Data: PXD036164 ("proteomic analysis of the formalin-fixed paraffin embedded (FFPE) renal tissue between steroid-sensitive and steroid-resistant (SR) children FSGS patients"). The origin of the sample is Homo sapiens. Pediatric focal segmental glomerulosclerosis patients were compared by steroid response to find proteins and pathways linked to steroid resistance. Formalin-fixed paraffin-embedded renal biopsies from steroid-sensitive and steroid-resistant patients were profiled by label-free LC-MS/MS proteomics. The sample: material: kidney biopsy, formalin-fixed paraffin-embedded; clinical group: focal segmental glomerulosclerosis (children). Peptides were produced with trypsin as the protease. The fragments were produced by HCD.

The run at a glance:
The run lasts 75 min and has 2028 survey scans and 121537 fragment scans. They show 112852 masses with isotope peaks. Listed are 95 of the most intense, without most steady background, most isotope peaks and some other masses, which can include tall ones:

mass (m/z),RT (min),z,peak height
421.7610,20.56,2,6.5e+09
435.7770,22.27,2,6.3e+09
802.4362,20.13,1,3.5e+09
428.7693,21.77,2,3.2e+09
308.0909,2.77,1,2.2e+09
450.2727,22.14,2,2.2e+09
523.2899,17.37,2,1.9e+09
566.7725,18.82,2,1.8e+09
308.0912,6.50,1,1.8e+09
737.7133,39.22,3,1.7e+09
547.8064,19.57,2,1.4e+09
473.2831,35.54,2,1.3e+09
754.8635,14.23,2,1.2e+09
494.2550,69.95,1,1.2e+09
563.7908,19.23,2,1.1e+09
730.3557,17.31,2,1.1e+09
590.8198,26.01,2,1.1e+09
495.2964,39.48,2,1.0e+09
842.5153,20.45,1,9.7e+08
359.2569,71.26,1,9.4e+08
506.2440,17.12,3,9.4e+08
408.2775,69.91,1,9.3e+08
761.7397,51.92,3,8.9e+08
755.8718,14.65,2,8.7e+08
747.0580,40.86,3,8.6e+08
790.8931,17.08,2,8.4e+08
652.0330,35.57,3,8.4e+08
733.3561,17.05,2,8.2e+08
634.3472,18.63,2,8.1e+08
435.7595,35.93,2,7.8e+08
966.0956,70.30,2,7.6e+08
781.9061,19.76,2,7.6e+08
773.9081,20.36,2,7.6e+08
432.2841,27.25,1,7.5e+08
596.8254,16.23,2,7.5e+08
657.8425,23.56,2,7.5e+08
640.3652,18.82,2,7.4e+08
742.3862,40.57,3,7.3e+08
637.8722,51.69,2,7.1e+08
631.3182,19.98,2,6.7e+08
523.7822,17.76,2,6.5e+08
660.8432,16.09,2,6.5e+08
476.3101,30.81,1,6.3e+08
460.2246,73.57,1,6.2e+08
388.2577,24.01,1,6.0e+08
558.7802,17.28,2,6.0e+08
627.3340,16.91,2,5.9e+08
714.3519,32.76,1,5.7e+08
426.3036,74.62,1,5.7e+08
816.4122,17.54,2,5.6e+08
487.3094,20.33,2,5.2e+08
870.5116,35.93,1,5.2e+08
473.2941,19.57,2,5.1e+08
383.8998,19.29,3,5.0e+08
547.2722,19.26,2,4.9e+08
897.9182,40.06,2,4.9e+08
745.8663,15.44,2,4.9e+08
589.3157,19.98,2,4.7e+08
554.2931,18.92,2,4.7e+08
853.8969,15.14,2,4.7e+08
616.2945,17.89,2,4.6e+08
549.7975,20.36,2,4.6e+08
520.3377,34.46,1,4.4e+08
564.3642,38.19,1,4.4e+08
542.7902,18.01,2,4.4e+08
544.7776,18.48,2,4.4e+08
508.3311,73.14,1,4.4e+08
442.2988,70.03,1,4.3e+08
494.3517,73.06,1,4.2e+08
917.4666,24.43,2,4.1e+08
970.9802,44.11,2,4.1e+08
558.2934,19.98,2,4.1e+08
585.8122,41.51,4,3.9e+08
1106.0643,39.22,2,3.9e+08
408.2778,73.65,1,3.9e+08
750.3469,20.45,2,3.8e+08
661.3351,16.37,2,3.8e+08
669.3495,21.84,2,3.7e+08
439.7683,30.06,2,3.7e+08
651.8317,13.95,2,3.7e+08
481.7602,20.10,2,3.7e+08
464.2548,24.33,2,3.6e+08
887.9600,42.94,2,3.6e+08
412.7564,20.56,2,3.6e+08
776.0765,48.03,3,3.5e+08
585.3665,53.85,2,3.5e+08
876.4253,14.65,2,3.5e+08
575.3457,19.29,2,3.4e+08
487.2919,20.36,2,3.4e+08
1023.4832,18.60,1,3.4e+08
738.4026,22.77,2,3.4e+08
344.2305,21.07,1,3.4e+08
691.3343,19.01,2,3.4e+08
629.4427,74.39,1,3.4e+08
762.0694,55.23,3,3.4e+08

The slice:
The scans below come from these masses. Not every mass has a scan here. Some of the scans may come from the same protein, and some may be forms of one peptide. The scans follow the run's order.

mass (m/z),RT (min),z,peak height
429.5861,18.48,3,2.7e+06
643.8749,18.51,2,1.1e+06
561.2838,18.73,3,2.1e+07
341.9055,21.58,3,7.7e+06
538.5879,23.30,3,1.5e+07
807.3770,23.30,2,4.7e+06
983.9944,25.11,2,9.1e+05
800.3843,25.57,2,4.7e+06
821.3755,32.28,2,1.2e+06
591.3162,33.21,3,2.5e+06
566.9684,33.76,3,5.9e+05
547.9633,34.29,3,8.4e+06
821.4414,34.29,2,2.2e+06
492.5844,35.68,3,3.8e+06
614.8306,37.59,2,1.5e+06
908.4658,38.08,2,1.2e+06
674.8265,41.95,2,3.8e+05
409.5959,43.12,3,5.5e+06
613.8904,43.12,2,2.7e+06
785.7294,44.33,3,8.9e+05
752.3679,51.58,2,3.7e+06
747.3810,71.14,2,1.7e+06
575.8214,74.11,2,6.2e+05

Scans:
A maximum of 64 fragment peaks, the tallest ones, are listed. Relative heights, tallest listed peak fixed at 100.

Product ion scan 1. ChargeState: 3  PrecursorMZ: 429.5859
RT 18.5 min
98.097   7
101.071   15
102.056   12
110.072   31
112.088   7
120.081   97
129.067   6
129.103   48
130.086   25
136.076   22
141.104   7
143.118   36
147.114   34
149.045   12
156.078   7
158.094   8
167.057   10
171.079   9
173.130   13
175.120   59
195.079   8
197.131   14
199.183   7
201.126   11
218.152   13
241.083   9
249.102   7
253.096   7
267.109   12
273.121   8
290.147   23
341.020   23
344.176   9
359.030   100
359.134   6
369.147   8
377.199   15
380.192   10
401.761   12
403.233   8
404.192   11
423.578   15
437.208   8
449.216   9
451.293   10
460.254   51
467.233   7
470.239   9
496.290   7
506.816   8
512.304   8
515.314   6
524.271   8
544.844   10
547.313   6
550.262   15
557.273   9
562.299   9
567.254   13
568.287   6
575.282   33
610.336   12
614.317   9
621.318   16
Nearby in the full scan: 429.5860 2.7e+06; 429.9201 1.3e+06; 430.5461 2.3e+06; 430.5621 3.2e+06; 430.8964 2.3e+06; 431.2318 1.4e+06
Call: QEQVK[+14.0157]IESLAK
Match confidence: good
Peaks accounted for:
98.097   7 ?
101.071   15 a1
102.056   12 immonium E
110.072   31 ?
112.088   7 ?
120.081   97 ?
129.067   6 ?
129.103   48 y1-H2O
130.086   25 y1-NH3
136.076   22 ?
141.104   7 ?
143.118   36 ?
147.114   34 y1
149.045   12 ?
156.078   7 ?
158.094   8 ?
167.057   10 ?
171.079   9 ?
173.130   13 ?
175.120   59 ?
195.079   8 ?
197.131   14 ?
199.183   7 ?
201.126   11 y2-NH3
218.152   13 y2
241.083   9 b2-NH3
249.102   7 ?
253.096   7 ?
267.109   12 ?
273.121   8 ?
290.147   23 ?
341.020   23 ?
344.176   9 ?
359.030   100 ?
359.134   6 ?
369.147   8 b3-NH3
377.199   15 ?
380.192   10 ?
401.761   12 y7++
403.233   8 ?
404.192   11 ?
423.578   15 parent-H2O+++
437.208   8 ?
449.216   9 ?
451.293   10 y8++
460.254   51 ?
467.233   7 b4-H2O
470.239   9 ?
496.290   7 ?
506.816   8 y9-NH3++
512.304   8 ?
515.314   6 ?
524.271   8 ?
544.844   10 ?
547.313   6 y5
550.262   15 ?
557.273   9 ?
562.299   9 ?
567.254   13 ?
568.287   6 ?
575.282   33 ?
610.336   12 ?
614.317   9 ?
621.318   16 ?

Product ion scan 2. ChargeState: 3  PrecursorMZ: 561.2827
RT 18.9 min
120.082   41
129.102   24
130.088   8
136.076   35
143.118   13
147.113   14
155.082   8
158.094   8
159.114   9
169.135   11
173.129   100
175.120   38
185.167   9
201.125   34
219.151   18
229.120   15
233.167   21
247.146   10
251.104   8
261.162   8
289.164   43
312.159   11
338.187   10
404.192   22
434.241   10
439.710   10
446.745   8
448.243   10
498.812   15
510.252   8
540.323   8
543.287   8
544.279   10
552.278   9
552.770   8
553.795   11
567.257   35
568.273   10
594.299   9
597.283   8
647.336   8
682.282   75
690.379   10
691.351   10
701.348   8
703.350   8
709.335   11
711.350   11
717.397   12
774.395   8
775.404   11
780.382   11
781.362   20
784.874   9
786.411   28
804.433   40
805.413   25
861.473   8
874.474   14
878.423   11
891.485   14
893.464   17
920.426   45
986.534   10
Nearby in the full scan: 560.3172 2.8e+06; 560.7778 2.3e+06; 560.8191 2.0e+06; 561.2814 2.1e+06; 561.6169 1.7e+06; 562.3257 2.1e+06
Call: IFQK[+14.0157]GESPVDYDGGR
Match confidence: fair
Other contenders: IFQKGE[+14.0157]SPVDYDGGR (speculative)
Same sequence; the site is what is uncertain.
Fragments explained for the first candidate:
120.082   41 immonium F
129.102   24 ?
130.088   8 ?
136.076   35 immonium Y
143.118   13 ?
147.113   14 ?
155.082   8 ?
158.094   8 y1-NH3
159.114   9 ?
169.135   11 ?
173.129   100 ?
175.120   38 y1
185.167   9 ?
201.125   34 ?
219.151   18 ?
229.120   15 ?
233.167   21 a2
247.146   10 ?
251.104   8 ?
261.162   8 b2
289.164   43 y3
312.159   11 PVD internal
338.187   10 ?
404.192   22 y4
434.241   10 ?
439.710   10 y8++
446.745   8 ?
448.243   10 ?
498.812   15 ?
510.252   8 ?
540.323   8 ?
543.287   8 ?
544.279   10 ?
552.278   9 ?
552.770   8 ?
553.795   11 ?
567.257   35 y5
568.273   10 ?
594.299   9 ?
597.283   8 ?
647.336   8 ?
682.282   75 y6
690.379   10 ?
691.351   10 ?
701.348   8 ?
703.350   8 ?
709.335   11 ?
711.350   11 y13++
717.397   12 b6
774.395   8 ?
775.404   11 ?
780.382   11 ?
781.362   20 y7
784.874   9 y14++
786.411   28 b7-H2O
804.433   40 b7
805.413   25 ?
861.473   8 ?
874.474   14 ?
878.423   11 y8
891.485   14 ?
893.464   17 ?
920.426   45 ?
986.534   10 ?

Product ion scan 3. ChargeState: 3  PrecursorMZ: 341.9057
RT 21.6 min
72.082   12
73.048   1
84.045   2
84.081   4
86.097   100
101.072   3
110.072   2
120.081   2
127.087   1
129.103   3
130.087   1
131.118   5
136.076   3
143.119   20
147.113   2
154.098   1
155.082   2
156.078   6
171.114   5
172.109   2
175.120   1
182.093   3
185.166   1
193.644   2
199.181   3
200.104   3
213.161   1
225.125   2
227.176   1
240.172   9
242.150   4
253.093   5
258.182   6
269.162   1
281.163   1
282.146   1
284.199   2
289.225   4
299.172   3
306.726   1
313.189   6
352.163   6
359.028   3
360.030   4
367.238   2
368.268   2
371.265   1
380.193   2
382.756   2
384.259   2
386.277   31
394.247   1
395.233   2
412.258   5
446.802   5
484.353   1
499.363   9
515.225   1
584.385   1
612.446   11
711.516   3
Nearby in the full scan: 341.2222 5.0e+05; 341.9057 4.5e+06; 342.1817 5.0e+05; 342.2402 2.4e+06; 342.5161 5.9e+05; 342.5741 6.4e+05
Call: no reliable match

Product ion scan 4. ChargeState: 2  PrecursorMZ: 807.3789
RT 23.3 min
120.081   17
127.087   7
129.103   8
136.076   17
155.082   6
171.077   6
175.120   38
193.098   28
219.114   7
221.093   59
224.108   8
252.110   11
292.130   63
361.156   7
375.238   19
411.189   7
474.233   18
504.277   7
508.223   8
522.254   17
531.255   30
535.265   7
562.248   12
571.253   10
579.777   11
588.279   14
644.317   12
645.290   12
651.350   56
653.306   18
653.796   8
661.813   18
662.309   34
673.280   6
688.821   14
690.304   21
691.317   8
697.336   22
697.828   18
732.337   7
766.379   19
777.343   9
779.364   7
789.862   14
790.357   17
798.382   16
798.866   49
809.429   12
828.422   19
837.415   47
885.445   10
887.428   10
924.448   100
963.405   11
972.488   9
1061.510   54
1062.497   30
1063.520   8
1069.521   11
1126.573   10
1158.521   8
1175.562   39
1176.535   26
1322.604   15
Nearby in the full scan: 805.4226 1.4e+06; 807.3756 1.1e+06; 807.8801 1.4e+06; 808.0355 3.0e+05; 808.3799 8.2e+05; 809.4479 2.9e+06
Call: GYAFNHSADFETVR
Match confidence: firm
Peaks accounted for:
120.081   17 immonium F
127.087   7 ?
129.103   8 ?
136.076   17 immonium Y
155.082   6 ?
171.077   6 ?
175.120   38 y1
193.098   28 a2
219.114   7 AF internal
221.093   59 b2
224.108   8 ?
252.110   11 NH internal
292.130   63 b3
361.156   7 ?
375.238   19 y3
411.189   7 ?
474.233   18 ?
504.277   7 y4
508.223   8 ?
522.254   17 y9-H2O++
531.255   30 y9++
535.265   7 ?
562.248   12 ?
571.253   10 ?
579.777   11 ?
588.279   14 y10++
644.317   12 ?
645.290   12 ?
651.350   56 y5
653.306   18 y11-NH3++
653.796   8 ?
661.813   18 y11++
662.309   34 a6
673.280   6 b6-NH3
688.821   14 y12-NH3++
690.304   21 b6
691.317   8 ?
697.336   22 y12++
697.828   18 ?
732.337   7 ?
766.379   19 y6
777.343   9 b7
779.364   7 ?
789.862   14 ?
790.357   17 ?
798.382   16 parent-H2O++
798.866   49 parent-NH3++
809.429   12 ?
828.422   19 ?
837.415   47 y7
885.445   10 ?
887.428   10 ?
924.448   100 y8
963.405   11 b9
972.488   9 ?
1061.510   54 y9
1062.497   30 ?
1063.520   8 ?
1069.521   11 ?
1126.573   10 ?
1158.521   8 y10-NH3
1175.562   39 y10
1176.535   26 ?
1322.604   15 y11

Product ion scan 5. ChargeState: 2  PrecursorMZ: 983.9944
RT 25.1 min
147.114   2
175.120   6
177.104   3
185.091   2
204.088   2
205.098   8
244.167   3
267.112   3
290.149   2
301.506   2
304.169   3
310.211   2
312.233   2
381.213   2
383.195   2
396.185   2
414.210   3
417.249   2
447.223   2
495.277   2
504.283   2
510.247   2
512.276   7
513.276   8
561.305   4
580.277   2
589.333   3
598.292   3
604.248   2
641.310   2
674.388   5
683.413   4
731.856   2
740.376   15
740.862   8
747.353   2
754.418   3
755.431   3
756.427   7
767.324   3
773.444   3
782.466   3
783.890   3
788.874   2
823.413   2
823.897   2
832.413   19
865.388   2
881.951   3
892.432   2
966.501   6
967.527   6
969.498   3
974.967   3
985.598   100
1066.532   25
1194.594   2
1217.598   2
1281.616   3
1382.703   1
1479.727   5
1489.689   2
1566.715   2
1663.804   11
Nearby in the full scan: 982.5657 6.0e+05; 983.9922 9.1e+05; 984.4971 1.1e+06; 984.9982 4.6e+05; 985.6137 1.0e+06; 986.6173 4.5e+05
Call: GFVPSPTSQPGGHESLVDR
Match confidence: firm
Peaks accounted for:
147.114   2 ?
175.120   6 y1
177.104   3 a2
185.091   2 ?
204.088   2 ?
205.098   8 b2
244.167   3 ?
267.112   3 ?
290.149   2 y2
301.506   2 ?
304.169   3 b3
310.211   2 ?
312.233   2 ?
381.213   2 VPSP internal
383.195   2 PSPT internal
396.185   2 ?
414.210   3 ?
417.249   2 ?
447.223   2 ?
495.277   2 ?
504.283   2 ?
510.247   2 ?
512.276   7 ?
513.276   8 ?
561.305   4 ?
580.277   2 ?
589.333   3 y5
598.292   3 ?
604.248   2 ?
641.310   2 y12++
674.388   5 ?
683.413   4 ?
731.856   2 y14-NH3++
740.376   15 y14++
740.862   8 ?
747.353   2 ?
754.418   3 ?
755.431   3 ?
756.427   7 ?
767.324   3 ?
773.444   3 ?
782.466   3 ?
783.890   3 y15++
788.874   2 ?
823.413   2 y16-H2O++
823.897   2 y16-NH3++
832.413   19 y16++
865.388   2 ?
881.951   3 y17++
892.432   2 ?
966.501   6 ?
967.527   6 ?
969.498   3 y9
974.967   3 parent-H2O++
985.598   100 ?
1066.532   25 y10
1194.594   2 y11
1217.598   2 ?
1281.616   3 y12
1382.703   1 ?
1479.727   5 y14
1489.689   2 ?
1566.715   2 ?
1663.804   11 y16

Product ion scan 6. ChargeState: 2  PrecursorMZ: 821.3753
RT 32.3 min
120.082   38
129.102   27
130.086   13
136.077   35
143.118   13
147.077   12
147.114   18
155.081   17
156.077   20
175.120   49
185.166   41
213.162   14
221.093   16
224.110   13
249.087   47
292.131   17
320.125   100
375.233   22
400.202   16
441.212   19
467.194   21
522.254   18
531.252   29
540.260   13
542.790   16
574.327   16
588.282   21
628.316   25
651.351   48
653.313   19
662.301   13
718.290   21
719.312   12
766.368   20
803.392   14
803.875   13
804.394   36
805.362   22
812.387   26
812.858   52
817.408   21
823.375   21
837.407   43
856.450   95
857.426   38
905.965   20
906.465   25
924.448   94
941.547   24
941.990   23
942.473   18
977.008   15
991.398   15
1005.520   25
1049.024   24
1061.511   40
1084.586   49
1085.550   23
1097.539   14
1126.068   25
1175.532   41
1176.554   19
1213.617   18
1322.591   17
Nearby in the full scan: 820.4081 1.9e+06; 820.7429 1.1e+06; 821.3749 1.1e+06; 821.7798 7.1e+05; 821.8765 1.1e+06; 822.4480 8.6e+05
Against scan 4, the neutral mass is about 27.99 Da heavier. Recurring here: that scan's y5, y6, y7, y8, y9, y9++, y10++ and y11. Moved by the same mass: that scan's b2 to 249.087, b3 to 320.125, b6 to 718.290, b9 to 991.398.
Call: [+27.9949]-GYAFNHSADFETVR
Match confidence: good
Peaks accounted for:
120.082   38 immonium F
129.102   27 ?
130.086   13 ?
136.077   35 immonium Y
143.118   13 ?
147.077   12 ?
147.114   18 ?
155.081   17 ?
156.077   20 ?
175.120   49 y1
185.166   41 ?
213.162   14 ?
221.093   16 a2
224.110   13 ?
249.087   47 b2
292.131   17 a3
320.125   100 b3
375.233   22 y3
400.202   16 ?
441.212   19 ?
467.194   21 b4
522.254   18 y9-H2O++
531.252   29 y9++
540.260   13 ?
542.790   16 ?
574.327   16 ?
588.282   21 y10++
628.316   25 ?
651.351   48 y5
653.313   19 ?
662.301   13 ?
718.290   21 b6
719.312   12 ?
766.368   20 y6
803.392   14 ?
803.875   13 ?
804.394   36 ?
805.362   22 ?
812.387   26 ?
812.858   52 parent-NH3++
817.408   21 ?
823.375   21 ?
837.407   43 y7
856.450   95 ?
857.426   38 ?
905.965   20 ?
906.465   25 ?
924.448   94 y8
941.547   24 ?
941.990   23 ?
942.473   18 ?
977.008   15 ?
991.398   15 b9
1005.520   25 ?
1049.024   24 ?
1061.511   40 y9
1084.586   49 ?
1085.550   23 ?
1097.539   14 ?
1126.068   25 ?
1175.532   41 y10
1176.554   19 ?
1213.617   18 ?
1322.591   17 y11

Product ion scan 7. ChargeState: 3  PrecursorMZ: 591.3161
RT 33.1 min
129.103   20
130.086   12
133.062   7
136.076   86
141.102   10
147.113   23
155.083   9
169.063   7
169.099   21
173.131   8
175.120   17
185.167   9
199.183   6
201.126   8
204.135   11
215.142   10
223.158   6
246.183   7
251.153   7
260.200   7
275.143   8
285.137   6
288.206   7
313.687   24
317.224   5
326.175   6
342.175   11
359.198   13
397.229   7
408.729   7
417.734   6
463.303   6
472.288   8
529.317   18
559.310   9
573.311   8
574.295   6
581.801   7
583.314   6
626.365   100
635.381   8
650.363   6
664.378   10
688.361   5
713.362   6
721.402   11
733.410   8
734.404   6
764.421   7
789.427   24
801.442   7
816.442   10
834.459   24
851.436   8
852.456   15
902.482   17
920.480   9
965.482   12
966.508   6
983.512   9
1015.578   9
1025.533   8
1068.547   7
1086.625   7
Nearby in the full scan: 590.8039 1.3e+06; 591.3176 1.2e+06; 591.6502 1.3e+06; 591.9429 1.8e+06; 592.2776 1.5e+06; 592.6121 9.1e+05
Call: HIVLSGGSTMYPGLPSR
Match confidence: firm
Peaks accounted for:
129.103   20 ?
130.086   12 ?
133.062   7 ?
136.076   86 immonium Y
141.102   10 ?
147.113   23 ?
155.083   9 PG internal
169.063   7 ?
169.099   21 ?
173.131   8 LS-CO internal
175.120   17 y1
185.167   9 ?
199.183   6 ?
201.126   8 LS internal
204.135   11 ?
215.142   10 ?
223.158   6 a2
246.183   7 ?
251.153   7 b2
260.200   7 ?
275.143   8 ?
285.137   6 ?
288.206   7 ?
313.687   24 y6++
317.224   5 ?
326.175   6 ?
342.175   11 y3-NH3
359.198   13 y3
397.229   7 ?
408.729   7 ?
417.734   6 b9-H2O++
463.303   6 b4
472.288   8 y4
529.317   18 y5
559.310   9 ?
573.311   8 ?
574.295   6 ?
581.801   7 ?
583.314   6 ?
626.365   100 y6
635.381   8 ?
650.363   6 ?
664.378   10 b7
688.361   5 ?
713.362   6 ?
721.402   11 ?
733.410   8 b8-H2O
734.404   6 ?
764.421   7 ?
789.427   24 y7
801.442   7 ?
816.442   10 ?
834.459   24 b9-H2O
851.436   8 ?
852.456   15 b9
902.482   17 ?
920.480   9 y8
965.482   12 b10-H2O
966.508   6 ?
983.512   9 b10
1015.578   9 ?
1025.533   8 ?
1068.547   7 ?
1086.625   7 ?

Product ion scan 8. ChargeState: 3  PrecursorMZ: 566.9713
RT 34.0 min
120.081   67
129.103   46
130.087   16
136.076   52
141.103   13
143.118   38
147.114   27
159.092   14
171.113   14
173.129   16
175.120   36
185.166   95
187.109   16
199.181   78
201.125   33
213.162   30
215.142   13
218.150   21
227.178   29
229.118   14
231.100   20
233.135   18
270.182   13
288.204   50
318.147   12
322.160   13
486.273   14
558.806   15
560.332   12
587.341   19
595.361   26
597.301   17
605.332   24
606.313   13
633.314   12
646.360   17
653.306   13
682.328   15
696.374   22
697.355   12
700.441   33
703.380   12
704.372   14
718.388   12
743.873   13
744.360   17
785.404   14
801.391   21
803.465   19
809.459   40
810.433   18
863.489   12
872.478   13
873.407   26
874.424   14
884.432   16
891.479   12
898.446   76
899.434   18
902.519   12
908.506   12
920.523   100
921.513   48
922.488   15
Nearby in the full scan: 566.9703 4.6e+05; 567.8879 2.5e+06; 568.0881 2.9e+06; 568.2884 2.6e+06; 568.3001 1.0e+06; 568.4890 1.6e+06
Call: VLSEH[+57.0215]GFGPITTDIR
Match confidence: speculative
Other contenders: VLSE[+57.0215]HGFGPITTDIR (speculative)
Same sequence; the site is what is uncertain.
Fragments explained for the first candidate:
120.081   67 immonium F
129.103   46 ?
130.087   16 ?
136.076   52 ?
141.103   13 ?
143.118   38 ?
147.114   27 ?
159.092   14 ?
171.113   14 ?
173.129   16 ?
175.120   36 y1
185.166   95 a2
187.109   16 ?
199.181   78 ?
201.125   33 ?
213.162   30 b2
215.142   13 ?
218.150   21 ?
227.178   29 ?
229.118   14 ?
231.100   20 ?
233.135   18 ?
270.182   13 ?
288.204   50 y2
318.147   12 ?
322.160   13 ?
486.273   14 y4-H2O
558.806   15 ?
560.332   12 ?
587.341   19 ?
595.361   26 ?
597.301   17 ?
605.332   24 y5
606.313   13 ?
633.314   12 ?
646.360   17 ?
653.306   13 ?
682.328   15 ?
696.374   22 ?
697.355   12 b13-H2O++
700.441   33 ?
703.380   12 ?
704.372   14 ?
718.388   12 ?
743.873   13 y13++
744.360   17 ?
785.404   14 ?
801.391   21 ?
803.465   19 ?
809.459   40 ?
810.433   18 ?
863.489   12 ?
872.478   13 y8
873.407   26 ?
874.424   14 ?
884.432   16 b8
891.479   12 ?
898.446   76 ?
899.434   18 ?
902.519   12 ?
908.506   12 ?
920.523   100 ?
921.513   48 ?
922.488   15 ?

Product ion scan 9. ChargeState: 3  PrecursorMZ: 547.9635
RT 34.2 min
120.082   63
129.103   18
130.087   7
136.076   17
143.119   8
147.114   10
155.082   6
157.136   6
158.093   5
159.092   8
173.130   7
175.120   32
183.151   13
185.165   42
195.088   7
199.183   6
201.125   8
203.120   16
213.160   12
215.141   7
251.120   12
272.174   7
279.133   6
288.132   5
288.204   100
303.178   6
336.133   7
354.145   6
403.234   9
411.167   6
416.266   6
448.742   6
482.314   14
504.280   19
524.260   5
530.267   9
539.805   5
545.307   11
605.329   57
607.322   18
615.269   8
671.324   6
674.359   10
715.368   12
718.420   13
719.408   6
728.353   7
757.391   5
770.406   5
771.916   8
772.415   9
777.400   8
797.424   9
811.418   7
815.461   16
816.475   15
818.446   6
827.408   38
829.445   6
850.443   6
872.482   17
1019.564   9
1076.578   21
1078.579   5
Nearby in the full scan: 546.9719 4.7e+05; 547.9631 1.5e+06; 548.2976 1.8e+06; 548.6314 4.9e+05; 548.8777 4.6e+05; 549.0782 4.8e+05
Call: VLSEHGFGPITTDIR
Match confidence: firm
Peaks accounted for:
120.082   63 immonium F
129.103   18 ?
130.087   7 ?
136.076   17 ?
143.119   8 ?
147.114   10 ?
155.082   6 GP internal
157.136   6 ?
158.093   5 y1-NH3
159.092   8 ?
173.130   7 LS-CO internal
175.120   32 y1
183.151   13 ?
185.165   42 a2
195.088   7 HG internal
199.183   6 ?
201.125   8 LS internal
203.120   16 ?
213.160   12 b2
215.141   7 IT internal
251.120   12 ?
272.174   7 ?
279.133   6 ?
288.132   5 ?
288.204   100 y2
303.178   6 ?
336.133   7 SEH-H2O internal
354.145   6 SEH internal
403.234   9 y3
411.167   6 SEHG internal
416.266   6 ?
448.742   6 ?
482.314   14 ?
504.280   19 y4
524.260   5 ?
530.267   9 ?
539.805   5 ?
545.307   11 ?
605.329   57 y5
607.322   18 y11++
615.269   8 ?
671.324   6 ?
674.359   10 ?
715.368   12 y13++
718.420   13 y6
719.408   6 ?
728.353   7 ?
757.391   5 ?
770.406   5 ?
771.916   8 ?
772.415   9 ?
777.400   8 ?
797.424   9 ?
811.418   7 ?
815.461   16 y7
816.475   15 ?
818.446   6 ?
827.408   38 b8
829.445   6 ?
850.443   6 ?
872.482   17 y8
1019.564   9 y9
1076.578   21 y10
1078.579   5 ?

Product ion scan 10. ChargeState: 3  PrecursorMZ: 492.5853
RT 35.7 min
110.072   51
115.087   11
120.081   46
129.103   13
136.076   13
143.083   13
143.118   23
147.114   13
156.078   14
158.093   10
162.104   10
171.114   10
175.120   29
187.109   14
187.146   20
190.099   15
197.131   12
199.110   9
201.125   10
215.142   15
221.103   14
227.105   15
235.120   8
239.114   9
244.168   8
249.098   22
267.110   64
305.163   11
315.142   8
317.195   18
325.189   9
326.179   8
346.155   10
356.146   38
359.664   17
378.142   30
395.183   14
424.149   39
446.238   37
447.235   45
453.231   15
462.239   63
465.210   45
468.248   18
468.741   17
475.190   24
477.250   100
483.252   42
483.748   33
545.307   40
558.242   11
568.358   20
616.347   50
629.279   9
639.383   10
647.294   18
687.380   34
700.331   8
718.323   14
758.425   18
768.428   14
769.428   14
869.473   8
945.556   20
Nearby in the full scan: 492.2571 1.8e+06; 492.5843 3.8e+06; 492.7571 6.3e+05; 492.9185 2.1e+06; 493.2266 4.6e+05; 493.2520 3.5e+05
Call: C[+57.0215]SGIASAAAAAVEAAR
Match confidence: firm
Peaks accounted for:
110.072   51 ?
115.087   11 ?
120.081   46 ?
129.103   13 ?
136.076   13 ?
143.083   13 ?
143.118   23 ?
147.114   13 ?
156.078   14 ?
158.093   10 y1-NH3
162.104   10 ?
171.114   10 ?
175.120   29 y1
187.109   14 ?
187.146   20 ?
190.099   15 ?
197.131   12 ?
199.110   9 ?
201.125   10 ?
215.142   15 ?
221.103   14 ?
227.105   15 ?
235.120   8 ?
239.114   9 ?
244.168   8 ?
249.098   22 ?
267.110   64 ?
305.163   11 ?
315.142   8 ?
317.195   18 y3
325.189   9 ?
326.179   8 ?
346.155   10 ?
356.146   38 ?
359.664   17 ?
378.142   30 ?
395.183   14 ?
424.149   39 ?
446.238   37 y4
447.235   45 ?
453.231   15 ?
462.239   63 ?
465.210   45 ?
468.248   18 ?
468.741   17 ?
475.190   24 ?
477.250   100 ?
483.252   42 ?
483.748   33 ?
545.307   40 y5
558.242   11 b6-H2O
568.358   20 ?
616.347   50 y6
629.279   9 b7-H2O
639.383   10 ?
647.294   18 b7
687.380   34 y7
700.331   8 ?
718.323   14 b8
758.425   18 y8
768.428   14 ?
769.428   14 ?
869.473   8 ?
945.556   20 ?

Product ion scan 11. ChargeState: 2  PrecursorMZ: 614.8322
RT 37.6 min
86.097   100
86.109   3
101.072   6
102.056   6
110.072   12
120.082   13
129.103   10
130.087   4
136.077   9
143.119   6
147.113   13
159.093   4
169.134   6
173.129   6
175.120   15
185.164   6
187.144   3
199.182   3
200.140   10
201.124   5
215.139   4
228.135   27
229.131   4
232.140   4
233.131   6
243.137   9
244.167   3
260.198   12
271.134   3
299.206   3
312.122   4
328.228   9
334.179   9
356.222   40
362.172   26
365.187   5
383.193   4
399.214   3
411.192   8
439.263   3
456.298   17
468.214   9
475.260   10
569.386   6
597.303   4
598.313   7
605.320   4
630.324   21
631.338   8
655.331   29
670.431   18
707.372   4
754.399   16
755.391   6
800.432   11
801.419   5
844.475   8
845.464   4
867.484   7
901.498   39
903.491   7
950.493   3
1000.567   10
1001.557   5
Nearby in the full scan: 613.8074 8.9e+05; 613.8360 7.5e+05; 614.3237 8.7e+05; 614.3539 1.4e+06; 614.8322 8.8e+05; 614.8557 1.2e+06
Call: [+27.9949]-YGLLVGGAASHR
Match confidence: good
Peaks accounted for:
86.097   100 immonium L/I
86.109   3 ?
101.072   6 ?
102.056   6 ?
110.072   12 immonium H
120.082   13 ?
129.103   10 ?
130.087   4 ?
136.077   9 immonium Y
143.119   6 ?
147.113   13 ?
159.093   4 ?
169.134   6 ?
173.129   6 ?
175.120   15 y1
185.164   6 ?
187.144   3 ?
199.182   3 ?
200.140   10 ?
201.124   5 ?
215.139   4 ?
228.135   27 ?
229.131   4 ?
232.140   4 ?
233.131   6 ?
243.137   9 ?
244.167   3 ?
260.198   12 ?
271.134   3 ?
299.206   3 ?
312.122   4 ?
328.228   9 ?
334.179   9 a3
356.222   40 ?
362.172   26 b3
365.187   5 ?
383.193   4 ?
399.214   3 y3
411.192   8 ?
439.263   3 ?
456.298   17 ?
468.214   9 ?
475.260   10 b4
569.386   6 ?
597.303   4 ?
598.313   7 y6
605.320   4 ?
630.324   21 ?
631.338   8 ?
655.331   29 y7
670.431   18 ?
707.372   4 ?
754.399   16 y8
755.391   6 ?
800.432   11 ?
801.419   5 ?
844.475   8 ?
845.464   4 ?
867.484   7 y9
901.498   39 ?
903.491   7 ?
950.493   3 ?
1000.567   10 ?
1001.557   5 ?

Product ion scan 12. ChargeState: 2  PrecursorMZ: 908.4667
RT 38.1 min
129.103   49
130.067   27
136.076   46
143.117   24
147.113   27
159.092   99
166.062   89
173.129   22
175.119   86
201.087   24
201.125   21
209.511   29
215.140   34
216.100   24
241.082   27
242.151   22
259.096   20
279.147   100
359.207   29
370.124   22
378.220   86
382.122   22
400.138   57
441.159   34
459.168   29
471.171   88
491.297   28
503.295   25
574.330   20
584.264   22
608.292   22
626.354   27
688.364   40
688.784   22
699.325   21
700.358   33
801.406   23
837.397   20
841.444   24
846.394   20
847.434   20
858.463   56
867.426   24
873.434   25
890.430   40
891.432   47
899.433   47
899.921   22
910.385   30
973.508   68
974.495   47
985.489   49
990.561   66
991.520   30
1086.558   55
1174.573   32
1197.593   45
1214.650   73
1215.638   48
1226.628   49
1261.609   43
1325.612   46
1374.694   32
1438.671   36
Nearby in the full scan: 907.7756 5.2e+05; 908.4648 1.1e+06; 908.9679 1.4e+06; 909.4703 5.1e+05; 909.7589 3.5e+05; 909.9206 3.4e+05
Call: [+27.9949]-HIVLSGGSTM[+15.9949]YPGLPSR
Match confidence: speculative
Other contenders: [+27.9949]-HIVLSGGSTMYP[+15.9949]GLPSR (speculative)
Same sequence; the site is what is uncertain.
Fragments explained for the first candidate:
129.103   49 ?
130.067   27 ?
136.076   46 immonium Y
143.117   24 ?
147.113   27 ?
159.092   99 ?
166.062   89 b1
173.129   22 ?
175.119   86 y1
201.087   24 ?
201.125   21 ?
209.511   29 ?
215.140   34 ?
216.100   24 ?
241.082   27 ?
242.151   22 ?
259.096   20 ?
279.147   100 b2
359.207   29 y3
370.124   22 ?
378.220   86 b3
382.122   22 ?
400.138   57 ?
441.159   34 ?
459.168   29 ?
471.171   88 ?
491.297   28 b4
503.295   25 ?
574.330   20 ?
584.264   22 ?
608.292   22 ?
626.354   27 y6
688.364   40 ?
688.784   22 ?
699.325   21 ?
700.358   33 ?
801.406   23 ?
837.397   20 ?
841.444   24 ?
846.394   20 ?
847.434   20 ?
858.463   56 ?
867.426   24 ?
873.434   25 ?
890.430   40 ?
891.432   47 ?
899.433   47 ?
899.921   22 ?
910.385   30 ?
973.508   68 y9-CH4SO
974.495   47 ?
985.489   49 ?
990.561   66 ?
991.520   30 ?
1086.558   55 ?
1174.573   32 ?
1197.593   45 ?
1214.650   73 ?
1215.638   48 ?
1226.628   49 ?
1261.609   43 ?
1325.612   46 y13
1374.694   32 y14-CH4SO
1438.671   36 y14

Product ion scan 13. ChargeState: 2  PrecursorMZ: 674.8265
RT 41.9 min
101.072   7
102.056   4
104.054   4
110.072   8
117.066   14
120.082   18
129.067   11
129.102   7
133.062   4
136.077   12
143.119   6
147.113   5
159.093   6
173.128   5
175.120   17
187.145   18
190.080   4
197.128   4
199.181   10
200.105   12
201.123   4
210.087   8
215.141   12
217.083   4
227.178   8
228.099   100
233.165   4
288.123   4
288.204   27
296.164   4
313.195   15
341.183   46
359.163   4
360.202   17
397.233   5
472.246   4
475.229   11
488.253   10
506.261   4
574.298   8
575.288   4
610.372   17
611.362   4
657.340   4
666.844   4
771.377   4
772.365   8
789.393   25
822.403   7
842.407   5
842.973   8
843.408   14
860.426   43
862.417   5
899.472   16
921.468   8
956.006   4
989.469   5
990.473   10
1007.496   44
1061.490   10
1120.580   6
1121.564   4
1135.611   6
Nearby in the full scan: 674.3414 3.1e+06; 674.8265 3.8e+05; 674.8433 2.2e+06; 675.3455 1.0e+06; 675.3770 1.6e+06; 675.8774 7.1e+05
Call: unassigned

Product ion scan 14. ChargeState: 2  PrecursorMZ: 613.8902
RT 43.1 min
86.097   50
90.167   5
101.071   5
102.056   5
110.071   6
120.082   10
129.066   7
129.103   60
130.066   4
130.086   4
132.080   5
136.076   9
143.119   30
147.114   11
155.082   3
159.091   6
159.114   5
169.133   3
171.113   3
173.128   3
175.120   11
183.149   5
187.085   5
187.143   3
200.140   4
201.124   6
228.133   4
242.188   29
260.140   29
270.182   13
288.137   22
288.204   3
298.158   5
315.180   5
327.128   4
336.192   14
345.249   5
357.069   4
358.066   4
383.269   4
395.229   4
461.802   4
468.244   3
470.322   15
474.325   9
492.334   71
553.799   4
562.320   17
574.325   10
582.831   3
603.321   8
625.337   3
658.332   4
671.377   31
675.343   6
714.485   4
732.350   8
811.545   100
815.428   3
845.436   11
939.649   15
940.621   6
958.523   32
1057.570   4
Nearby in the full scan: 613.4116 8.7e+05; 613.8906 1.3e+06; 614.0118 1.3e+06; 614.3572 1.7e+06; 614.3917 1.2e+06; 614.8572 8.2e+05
Call: TWKPTLVILR
Match confidence: firm
Peaks accounted for:
86.097   50 immonium L/I
90.167   5 ?
101.071   5 ?
102.056   5 ?
110.071   6 ?
120.082   10 ?
129.066   7 ?
129.103   60 ?
130.066   4 ?
130.086   4 ?
132.080   5 ?
136.076   9 ?
143.119   30 ?
147.114   11 ?
155.082   3 ?
159.091   6 immonium W
159.114   5 ?
169.133   3 ?
171.113   3 ?
173.128   3 ?
175.120   11 y1
183.149   5 ?
187.085   5 ?
187.143   3 ?
200.140   4 ?
201.124   6 ?
228.133   4 ?
242.188   29 ?
260.140   29 a2
270.182   13 ?
288.137   22 b2
288.204   3 y2
298.158   5 ?
315.180   5 ?
327.128   4 ?
336.192   14 ?
345.249   5 ?
357.069   4 ?
358.066   4 ?
383.269   4 ?
395.229   4 ?
461.802   4 y8-NH3++
468.244   3 ?
470.322   15 y8++
474.325   9 ?
492.334   71 ?
553.799   4 ?
562.320   17 ?
574.325   10 ?
582.831   3 ?
603.321   8 ?
625.337   3 ?
658.332   4 ?
671.377   31 ?
675.343   6 ?
714.485   4 y6
732.350   8 ?
811.545   100 y7
815.428   3 ?
845.436   11 ?
939.649   15 y8
940.621   6 ?
958.523   32 ?
1057.570   4 ?

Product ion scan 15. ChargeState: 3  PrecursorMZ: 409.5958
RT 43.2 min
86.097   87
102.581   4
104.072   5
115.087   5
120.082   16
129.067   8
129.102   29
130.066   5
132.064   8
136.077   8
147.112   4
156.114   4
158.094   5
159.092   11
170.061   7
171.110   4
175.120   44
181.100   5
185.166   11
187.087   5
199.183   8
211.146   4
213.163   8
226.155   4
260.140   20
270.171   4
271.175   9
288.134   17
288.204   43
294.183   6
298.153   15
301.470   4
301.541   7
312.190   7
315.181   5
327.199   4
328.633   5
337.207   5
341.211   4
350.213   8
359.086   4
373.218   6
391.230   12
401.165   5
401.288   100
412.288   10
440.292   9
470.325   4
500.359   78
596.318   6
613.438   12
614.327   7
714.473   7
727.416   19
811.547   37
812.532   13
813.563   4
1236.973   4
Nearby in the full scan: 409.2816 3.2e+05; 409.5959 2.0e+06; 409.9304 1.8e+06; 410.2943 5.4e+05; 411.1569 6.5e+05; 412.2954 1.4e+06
The same neutral mass as scan 14, at another charge and at about the same time. Recurring here: scan 14's b2, y1, y2, y6, y7 and y8++.
Call: TWKPTLVILR
Match confidence: firm
Peaks accounted for:
86.097   87 immonium L/I
102.581   4 ?
104.072   5 ?
115.087   5 ?
120.082   16 ?
129.067   8 ?
129.102   29 ?
130.066   5 ?
132.064   8 ?
136.077   8 ?
147.112   4 ?
156.114   4 ?
158.094   5 y1-NH3
159.092   11 immonium W
170.061   7 ?
171.110   4 ?
175.120   44 y1
181.100   5 ?
185.166   11 LV-CO internal
187.087   5 ?
199.183   8 ?
211.146   4 ?
213.163   8 LV internal
226.155   4 KP internal
260.140   20 a2
270.171   4 ?
271.175   9 y2-NH3
288.134   17 b2
288.204   43 y2
294.183   6 PTL-H2O internal
298.153   15 ?
301.470   4 ?
301.541   7 ?
312.190   7 PTL internal
315.181   5 WK internal
327.199   4 ?
328.633   5 ?
337.207   5 ?
341.211   4 ?
350.213   8 ?
359.086   4 ?
373.218   6 ?
391.230   12 ?
401.165   5 ?
401.288   100 y3
412.288   10 ?
440.292   9 ?
470.325   4 y8++
500.359   78 y4
596.318   6 b5-H2O
613.438   12 y5
614.327   7 b5
714.473   7 y6
727.416   19 b6
811.547   37 y7
812.532   13 ?
813.563   4 ?
1236.973   4 ?

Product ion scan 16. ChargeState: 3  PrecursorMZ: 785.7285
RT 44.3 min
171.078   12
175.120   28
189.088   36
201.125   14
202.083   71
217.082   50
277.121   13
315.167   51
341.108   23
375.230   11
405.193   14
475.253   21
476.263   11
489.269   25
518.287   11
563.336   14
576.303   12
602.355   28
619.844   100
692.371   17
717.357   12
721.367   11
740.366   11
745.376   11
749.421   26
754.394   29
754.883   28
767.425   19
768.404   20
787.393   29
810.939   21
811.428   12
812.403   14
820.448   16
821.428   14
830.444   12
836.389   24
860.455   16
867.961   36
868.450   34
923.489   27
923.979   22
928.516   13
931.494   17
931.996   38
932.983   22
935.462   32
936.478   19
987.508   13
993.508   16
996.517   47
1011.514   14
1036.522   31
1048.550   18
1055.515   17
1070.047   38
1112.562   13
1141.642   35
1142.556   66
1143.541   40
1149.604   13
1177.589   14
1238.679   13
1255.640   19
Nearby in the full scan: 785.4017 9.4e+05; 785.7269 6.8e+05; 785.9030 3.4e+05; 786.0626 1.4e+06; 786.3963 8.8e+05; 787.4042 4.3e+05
Call: SEFEQNLSEK[+14.0157]LSEQELQFR
Match confidence: fair
Other contenders: SEFEQNLSE[+14.0157]KLSEQELQFR (speculative)
Same sequence; the site is what is uncertain.
Fragments explained for the first candidate:
171.078   12 ?
175.120   28 y1
189.088   36 a2
201.125   14 ?
202.083   71 ?
217.082   50 b2
277.121   13 ?
315.167   51 NLS internal
341.108   23 ?
375.230   11 ?
405.193   14 ?
475.253   21 y7++
476.263   11 ?
489.269   25 ?
518.287   11 ?
563.336   14 y4
576.303   12 ?
602.355   28 ?
619.844   100 ?
692.371   17 y5
717.357   12 ?
721.367   11 ?
740.366   11 ?
745.376   11 y12-H2O++
749.421   26 ?
754.394   29 y12++
754.883   28 ?
767.425   19 ?
768.404   20 ?
787.393   29 ?
810.939   21 y13++
811.428   12 ?
812.403   14 ?
820.448   16 y6
821.428   14 ?
830.444   12 ?
836.389   24 ?
860.455   16 ?
867.961   36 y14++
868.450   34 ?
923.489   27 y15-NH3++
923.979   22 ?
928.516   13 ?
931.494   17 ?
931.996   38 y15++
932.983   22 ?
935.462   32 ?
936.478   19 ?
987.508   13 y16-H2O++
993.508   16 ?
996.517   47 y16++
1011.514   14 ?
1036.522   31 y8
1048.550   18 ?
1055.515   17 ?
1070.047   38 y17++
1112.562   13 ?
1141.642   35 ?
1142.556   66 ?
1143.541   40 ?
1149.604   13 y9
1177.589   14 ?
1238.679   13 ?
1255.640   19 ?

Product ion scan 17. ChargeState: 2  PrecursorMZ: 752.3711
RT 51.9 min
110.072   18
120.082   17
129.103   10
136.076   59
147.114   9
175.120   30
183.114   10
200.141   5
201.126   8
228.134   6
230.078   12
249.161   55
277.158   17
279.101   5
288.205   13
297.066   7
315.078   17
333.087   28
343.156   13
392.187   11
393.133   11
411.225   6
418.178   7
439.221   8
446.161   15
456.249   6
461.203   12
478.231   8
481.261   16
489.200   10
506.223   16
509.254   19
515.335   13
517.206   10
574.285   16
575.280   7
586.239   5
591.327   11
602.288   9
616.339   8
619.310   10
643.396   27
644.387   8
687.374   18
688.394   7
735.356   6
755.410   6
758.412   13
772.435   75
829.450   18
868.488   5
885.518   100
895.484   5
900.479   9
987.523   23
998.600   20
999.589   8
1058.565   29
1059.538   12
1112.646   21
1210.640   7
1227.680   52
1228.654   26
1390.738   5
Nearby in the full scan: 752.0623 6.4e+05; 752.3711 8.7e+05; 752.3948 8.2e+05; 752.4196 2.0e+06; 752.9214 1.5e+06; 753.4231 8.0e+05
Relative to scan 10, the neutral mass is about 27.99 Da heavier. Recurring here: that scan's y1, y6, y7 and y8.
Call: [+27.9949]-C[+57.0215]SGIASAAAAAVEAAR
Match confidence: fair
Other contenders: C[+57.0215]S[+27.9949]GIASAAAAAVEAAR (speculative)
Same sequence; the site is what is uncertain.
Fragments explained for the first candidate:
110.072   18 ?
120.082   17 ?
129.103   10 ?
136.076   59 ?
147.114   9 ?
175.120   30 y1
183.114   10 ?
200.141   5 ?
201.126   8 ?
228.134   6 ?
230.078   12 ?
249.161   55 ?
277.158   17 ?
279.101   5 ?
288.205   13 ?
297.066   7 ?
315.078   17 b3-H2O
333.087   28 b3
343.156   13 ?
392.187   11 ?
393.133   11 ?
411.225   6 ?
418.178   7 ?
439.221   8 ?
446.161   15 ?
456.249   6 ?
461.203   12 ?
478.231   8 ?
481.261   16 ?
489.200   10 ?
506.223   16 ?
509.254   19 ?
515.335   13 ?
517.206   10 b5
574.285   16 ?
575.280   7 ?
586.239   5 b6-H2O
591.327   11 ?
602.288   9 ?
616.339   8 y6
619.310   10 ?
643.396   27 ?
644.387   8 ?
687.374   18 y7
688.394   7 ?
735.356   6 ?
755.410   6 ?
758.412   13 y8
772.435   75 ?
829.450   18 y9
868.488   5 ?
885.518   100 ?
895.484   5 ?
900.479   9 y10
987.523   23 y11
998.600   20 ?
999.589   8 ?
1058.565   29 y12
1059.538   12 ?
1112.646   21 ?
1210.640   7 y14-H2O
1227.680   52 ?
1228.654   26 y14
1390.738   5 ?

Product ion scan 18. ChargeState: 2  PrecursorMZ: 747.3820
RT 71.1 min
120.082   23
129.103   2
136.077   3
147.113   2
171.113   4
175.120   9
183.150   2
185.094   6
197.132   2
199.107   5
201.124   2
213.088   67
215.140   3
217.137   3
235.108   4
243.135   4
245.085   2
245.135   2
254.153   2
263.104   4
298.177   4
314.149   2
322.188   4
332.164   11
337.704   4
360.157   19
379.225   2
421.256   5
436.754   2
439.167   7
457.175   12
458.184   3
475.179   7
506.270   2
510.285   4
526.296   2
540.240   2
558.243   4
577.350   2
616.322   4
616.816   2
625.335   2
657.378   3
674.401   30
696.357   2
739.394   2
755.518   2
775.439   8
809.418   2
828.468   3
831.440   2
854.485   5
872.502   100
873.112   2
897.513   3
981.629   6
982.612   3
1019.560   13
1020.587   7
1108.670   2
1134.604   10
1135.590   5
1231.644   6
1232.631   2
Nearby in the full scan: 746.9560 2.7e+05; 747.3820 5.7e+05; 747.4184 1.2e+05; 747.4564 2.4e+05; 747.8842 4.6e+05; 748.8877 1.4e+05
Call: [+27.9949]-SFPDFPTPGVVFR
Match confidence: fair
Peaks accounted for:
120.082   23 immonium F
129.103   2 ?
136.077   3 ?
147.113   2 ?
171.113   4 PT-CO internal
175.120   9 y1
183.150   2 ?
185.094   6 PD-CO internal
197.132   2 ?
199.107   5 PT internal
201.124   2 ?
213.088   67 PD internal
215.140   3 ?
217.137   3 ?
235.108   4 a2
243.135   4 ?
245.085   2 ?
245.135   2 ?
254.153   2 ?
263.104   4 b2
298.177   4 ?
314.149   2 ?
322.188   4 y2
332.164   11 a3
337.704   4 y6++
360.157   19 b3
379.225   2 y7-H2O++
421.256   5 y3
436.754   2 y8++
439.167   7 ?
457.175   12 b4-H2O
458.184   3 ?
475.179   7 b4
506.270   2 ?
510.285   4 y9++
526.296   2 ?
540.240   2 ?
558.243   4 ?
577.350   2 y5
616.322   4 y11++
616.816   2 ?
625.335   2 ?
657.378   3 y6-NH3
674.401   30 y6
696.357   2 ?
739.394   2 ?
755.518   2 ?
775.439   8 y7
809.418   2 ?
828.468   3 ?
831.440   2 ?
854.485   5 y8-H2O
872.502   100 y8
873.112   2 ?
897.513   3 ?
981.629   6 ?
982.612   3 ?
1019.560   13 y9
1020.587   7 ?
1108.670   2 ?
1134.604   10 y10
1135.590   5 ?
1231.644   6 y11
1232.631   2 ?

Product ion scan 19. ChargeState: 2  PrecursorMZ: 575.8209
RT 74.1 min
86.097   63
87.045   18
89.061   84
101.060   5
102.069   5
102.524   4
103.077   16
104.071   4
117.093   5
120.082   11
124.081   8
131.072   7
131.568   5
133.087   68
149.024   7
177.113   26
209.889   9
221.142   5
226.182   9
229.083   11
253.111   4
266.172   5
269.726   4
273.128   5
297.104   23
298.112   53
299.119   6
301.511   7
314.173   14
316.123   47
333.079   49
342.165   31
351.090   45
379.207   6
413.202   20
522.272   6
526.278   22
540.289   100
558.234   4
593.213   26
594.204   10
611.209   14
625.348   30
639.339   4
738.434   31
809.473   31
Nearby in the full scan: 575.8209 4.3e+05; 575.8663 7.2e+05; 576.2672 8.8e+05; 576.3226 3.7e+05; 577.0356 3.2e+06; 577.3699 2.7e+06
Call: [+27.9949]-EALAIVFFGR
Match confidence: good
Peaks accounted for:
86.097   63 immonium L/I
87.045   18 ?
89.061   84 ?
101.060   5 ?
102.069   5 ?
102.524   4 ?
103.077   16 ?
104.071   4 ?
117.093   5 ?
120.082   11 immonium F
124.081   8 ?
131.072   7 ?
131.568   5 ?
133.087   68 ?
149.024   7 ?
177.113   26 ?
209.889   9 ?
221.142   5 ?
226.182   9 ?
229.083   11 b2
253.111   4 ?
266.172   5 ?
269.726   4 ?
273.128   5 ?
297.104   23 ?
298.112   53 ?
299.119   6 ?
301.511   7 ?
314.173   14 a3
316.123   47 ?
333.079   49 ?
342.165   31 b3
351.090   45 ?
379.207   6 y3
413.202   20 b4
522.272   6 ?
526.278   22 b5
540.289   100 ?
558.234   4 ?
593.213   26 ?
594.204   10 ?
611.209   14 ?
625.348   30 b6
639.339   4 ?
738.434   31 y6
809.473   31 y7

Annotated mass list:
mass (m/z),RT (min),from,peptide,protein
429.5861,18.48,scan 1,QEQVK[+14.0157]IESLAK,IMMT
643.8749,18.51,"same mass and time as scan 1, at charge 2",QEQVK[+14.0157]IESLAK,IMMT
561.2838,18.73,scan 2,IFQK[+14.0157]GESPVDYDGGR (site uncertain),PDIA6
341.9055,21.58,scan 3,unknown,-
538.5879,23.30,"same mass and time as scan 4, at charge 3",GYAFNHSADFETVR,ACTR2
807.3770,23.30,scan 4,GYAFNHSADFETVR,ACTR2
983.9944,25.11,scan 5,GFVPSPTSQPGGHESLVDR,VARS1
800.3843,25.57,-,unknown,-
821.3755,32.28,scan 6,[+27.9949]-GYAFNHSADFETVR,ACTR2
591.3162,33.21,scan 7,HIVLSGGSTMYPGLPSR,ACTR2
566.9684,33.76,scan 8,VLSEH[+57.0215]GFGPITTDIR (only a guess),"MSRA, if the peptide is right"
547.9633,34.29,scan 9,VLSEHGFGPITTDIR,MSRA
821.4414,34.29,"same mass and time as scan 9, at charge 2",VLSEHGFGPITTDIR,MSRA
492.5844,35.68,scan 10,C[+57.0215]SGIASAAAAAVEAAR,QPRT
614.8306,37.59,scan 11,[+27.9949]-YGLLVGGAASHR,QPRT
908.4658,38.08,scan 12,[+27.9949]-HIVLSGGSTM[+15.9949]YPGLPSR (only a guess),"ACTR2, if the peptide is right"
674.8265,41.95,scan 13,unknown,-
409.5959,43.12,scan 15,TWKPTLVILR,ARPC1B
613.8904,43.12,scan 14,TWKPTLVILR,ARPC1B
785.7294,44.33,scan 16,SEFEQNLSEK[+14.0157]LSEQELQFR (site uncertain),IMMT
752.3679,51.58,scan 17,[+27.9949]-C[+57.0215]SGIASAAAAAVEAAR (site uncertain),QPRT
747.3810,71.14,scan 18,[+27.9949]-SFPDFPTPGVVFR (uncertain),"APRT, if the peptide is right"
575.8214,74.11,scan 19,[+27.9949]-EALAIVFFGR,AOC3

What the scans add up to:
- Scans 1 and 16: 2 peptides of MICOS complex subunit MIC60 (IMMT, Q16891). These scans cover residues 212-222 and 507-525 of its 758 residues.
- Scans 4, 6 and 7: 2 peptides of Actin-related protein 2 (ACTR2, P61160). These scans cover residues 201-214 and 300-316 of its 394 residues. Scan 12 may belong here too.
- Scans 10, 11 and 17: 2 peptides of Nicotinate-nucleotide pyrophosphorylase [carboxylating] (QPRT, Q15274). These scans cover residues 111-126 and 150-161 of its 297 residues.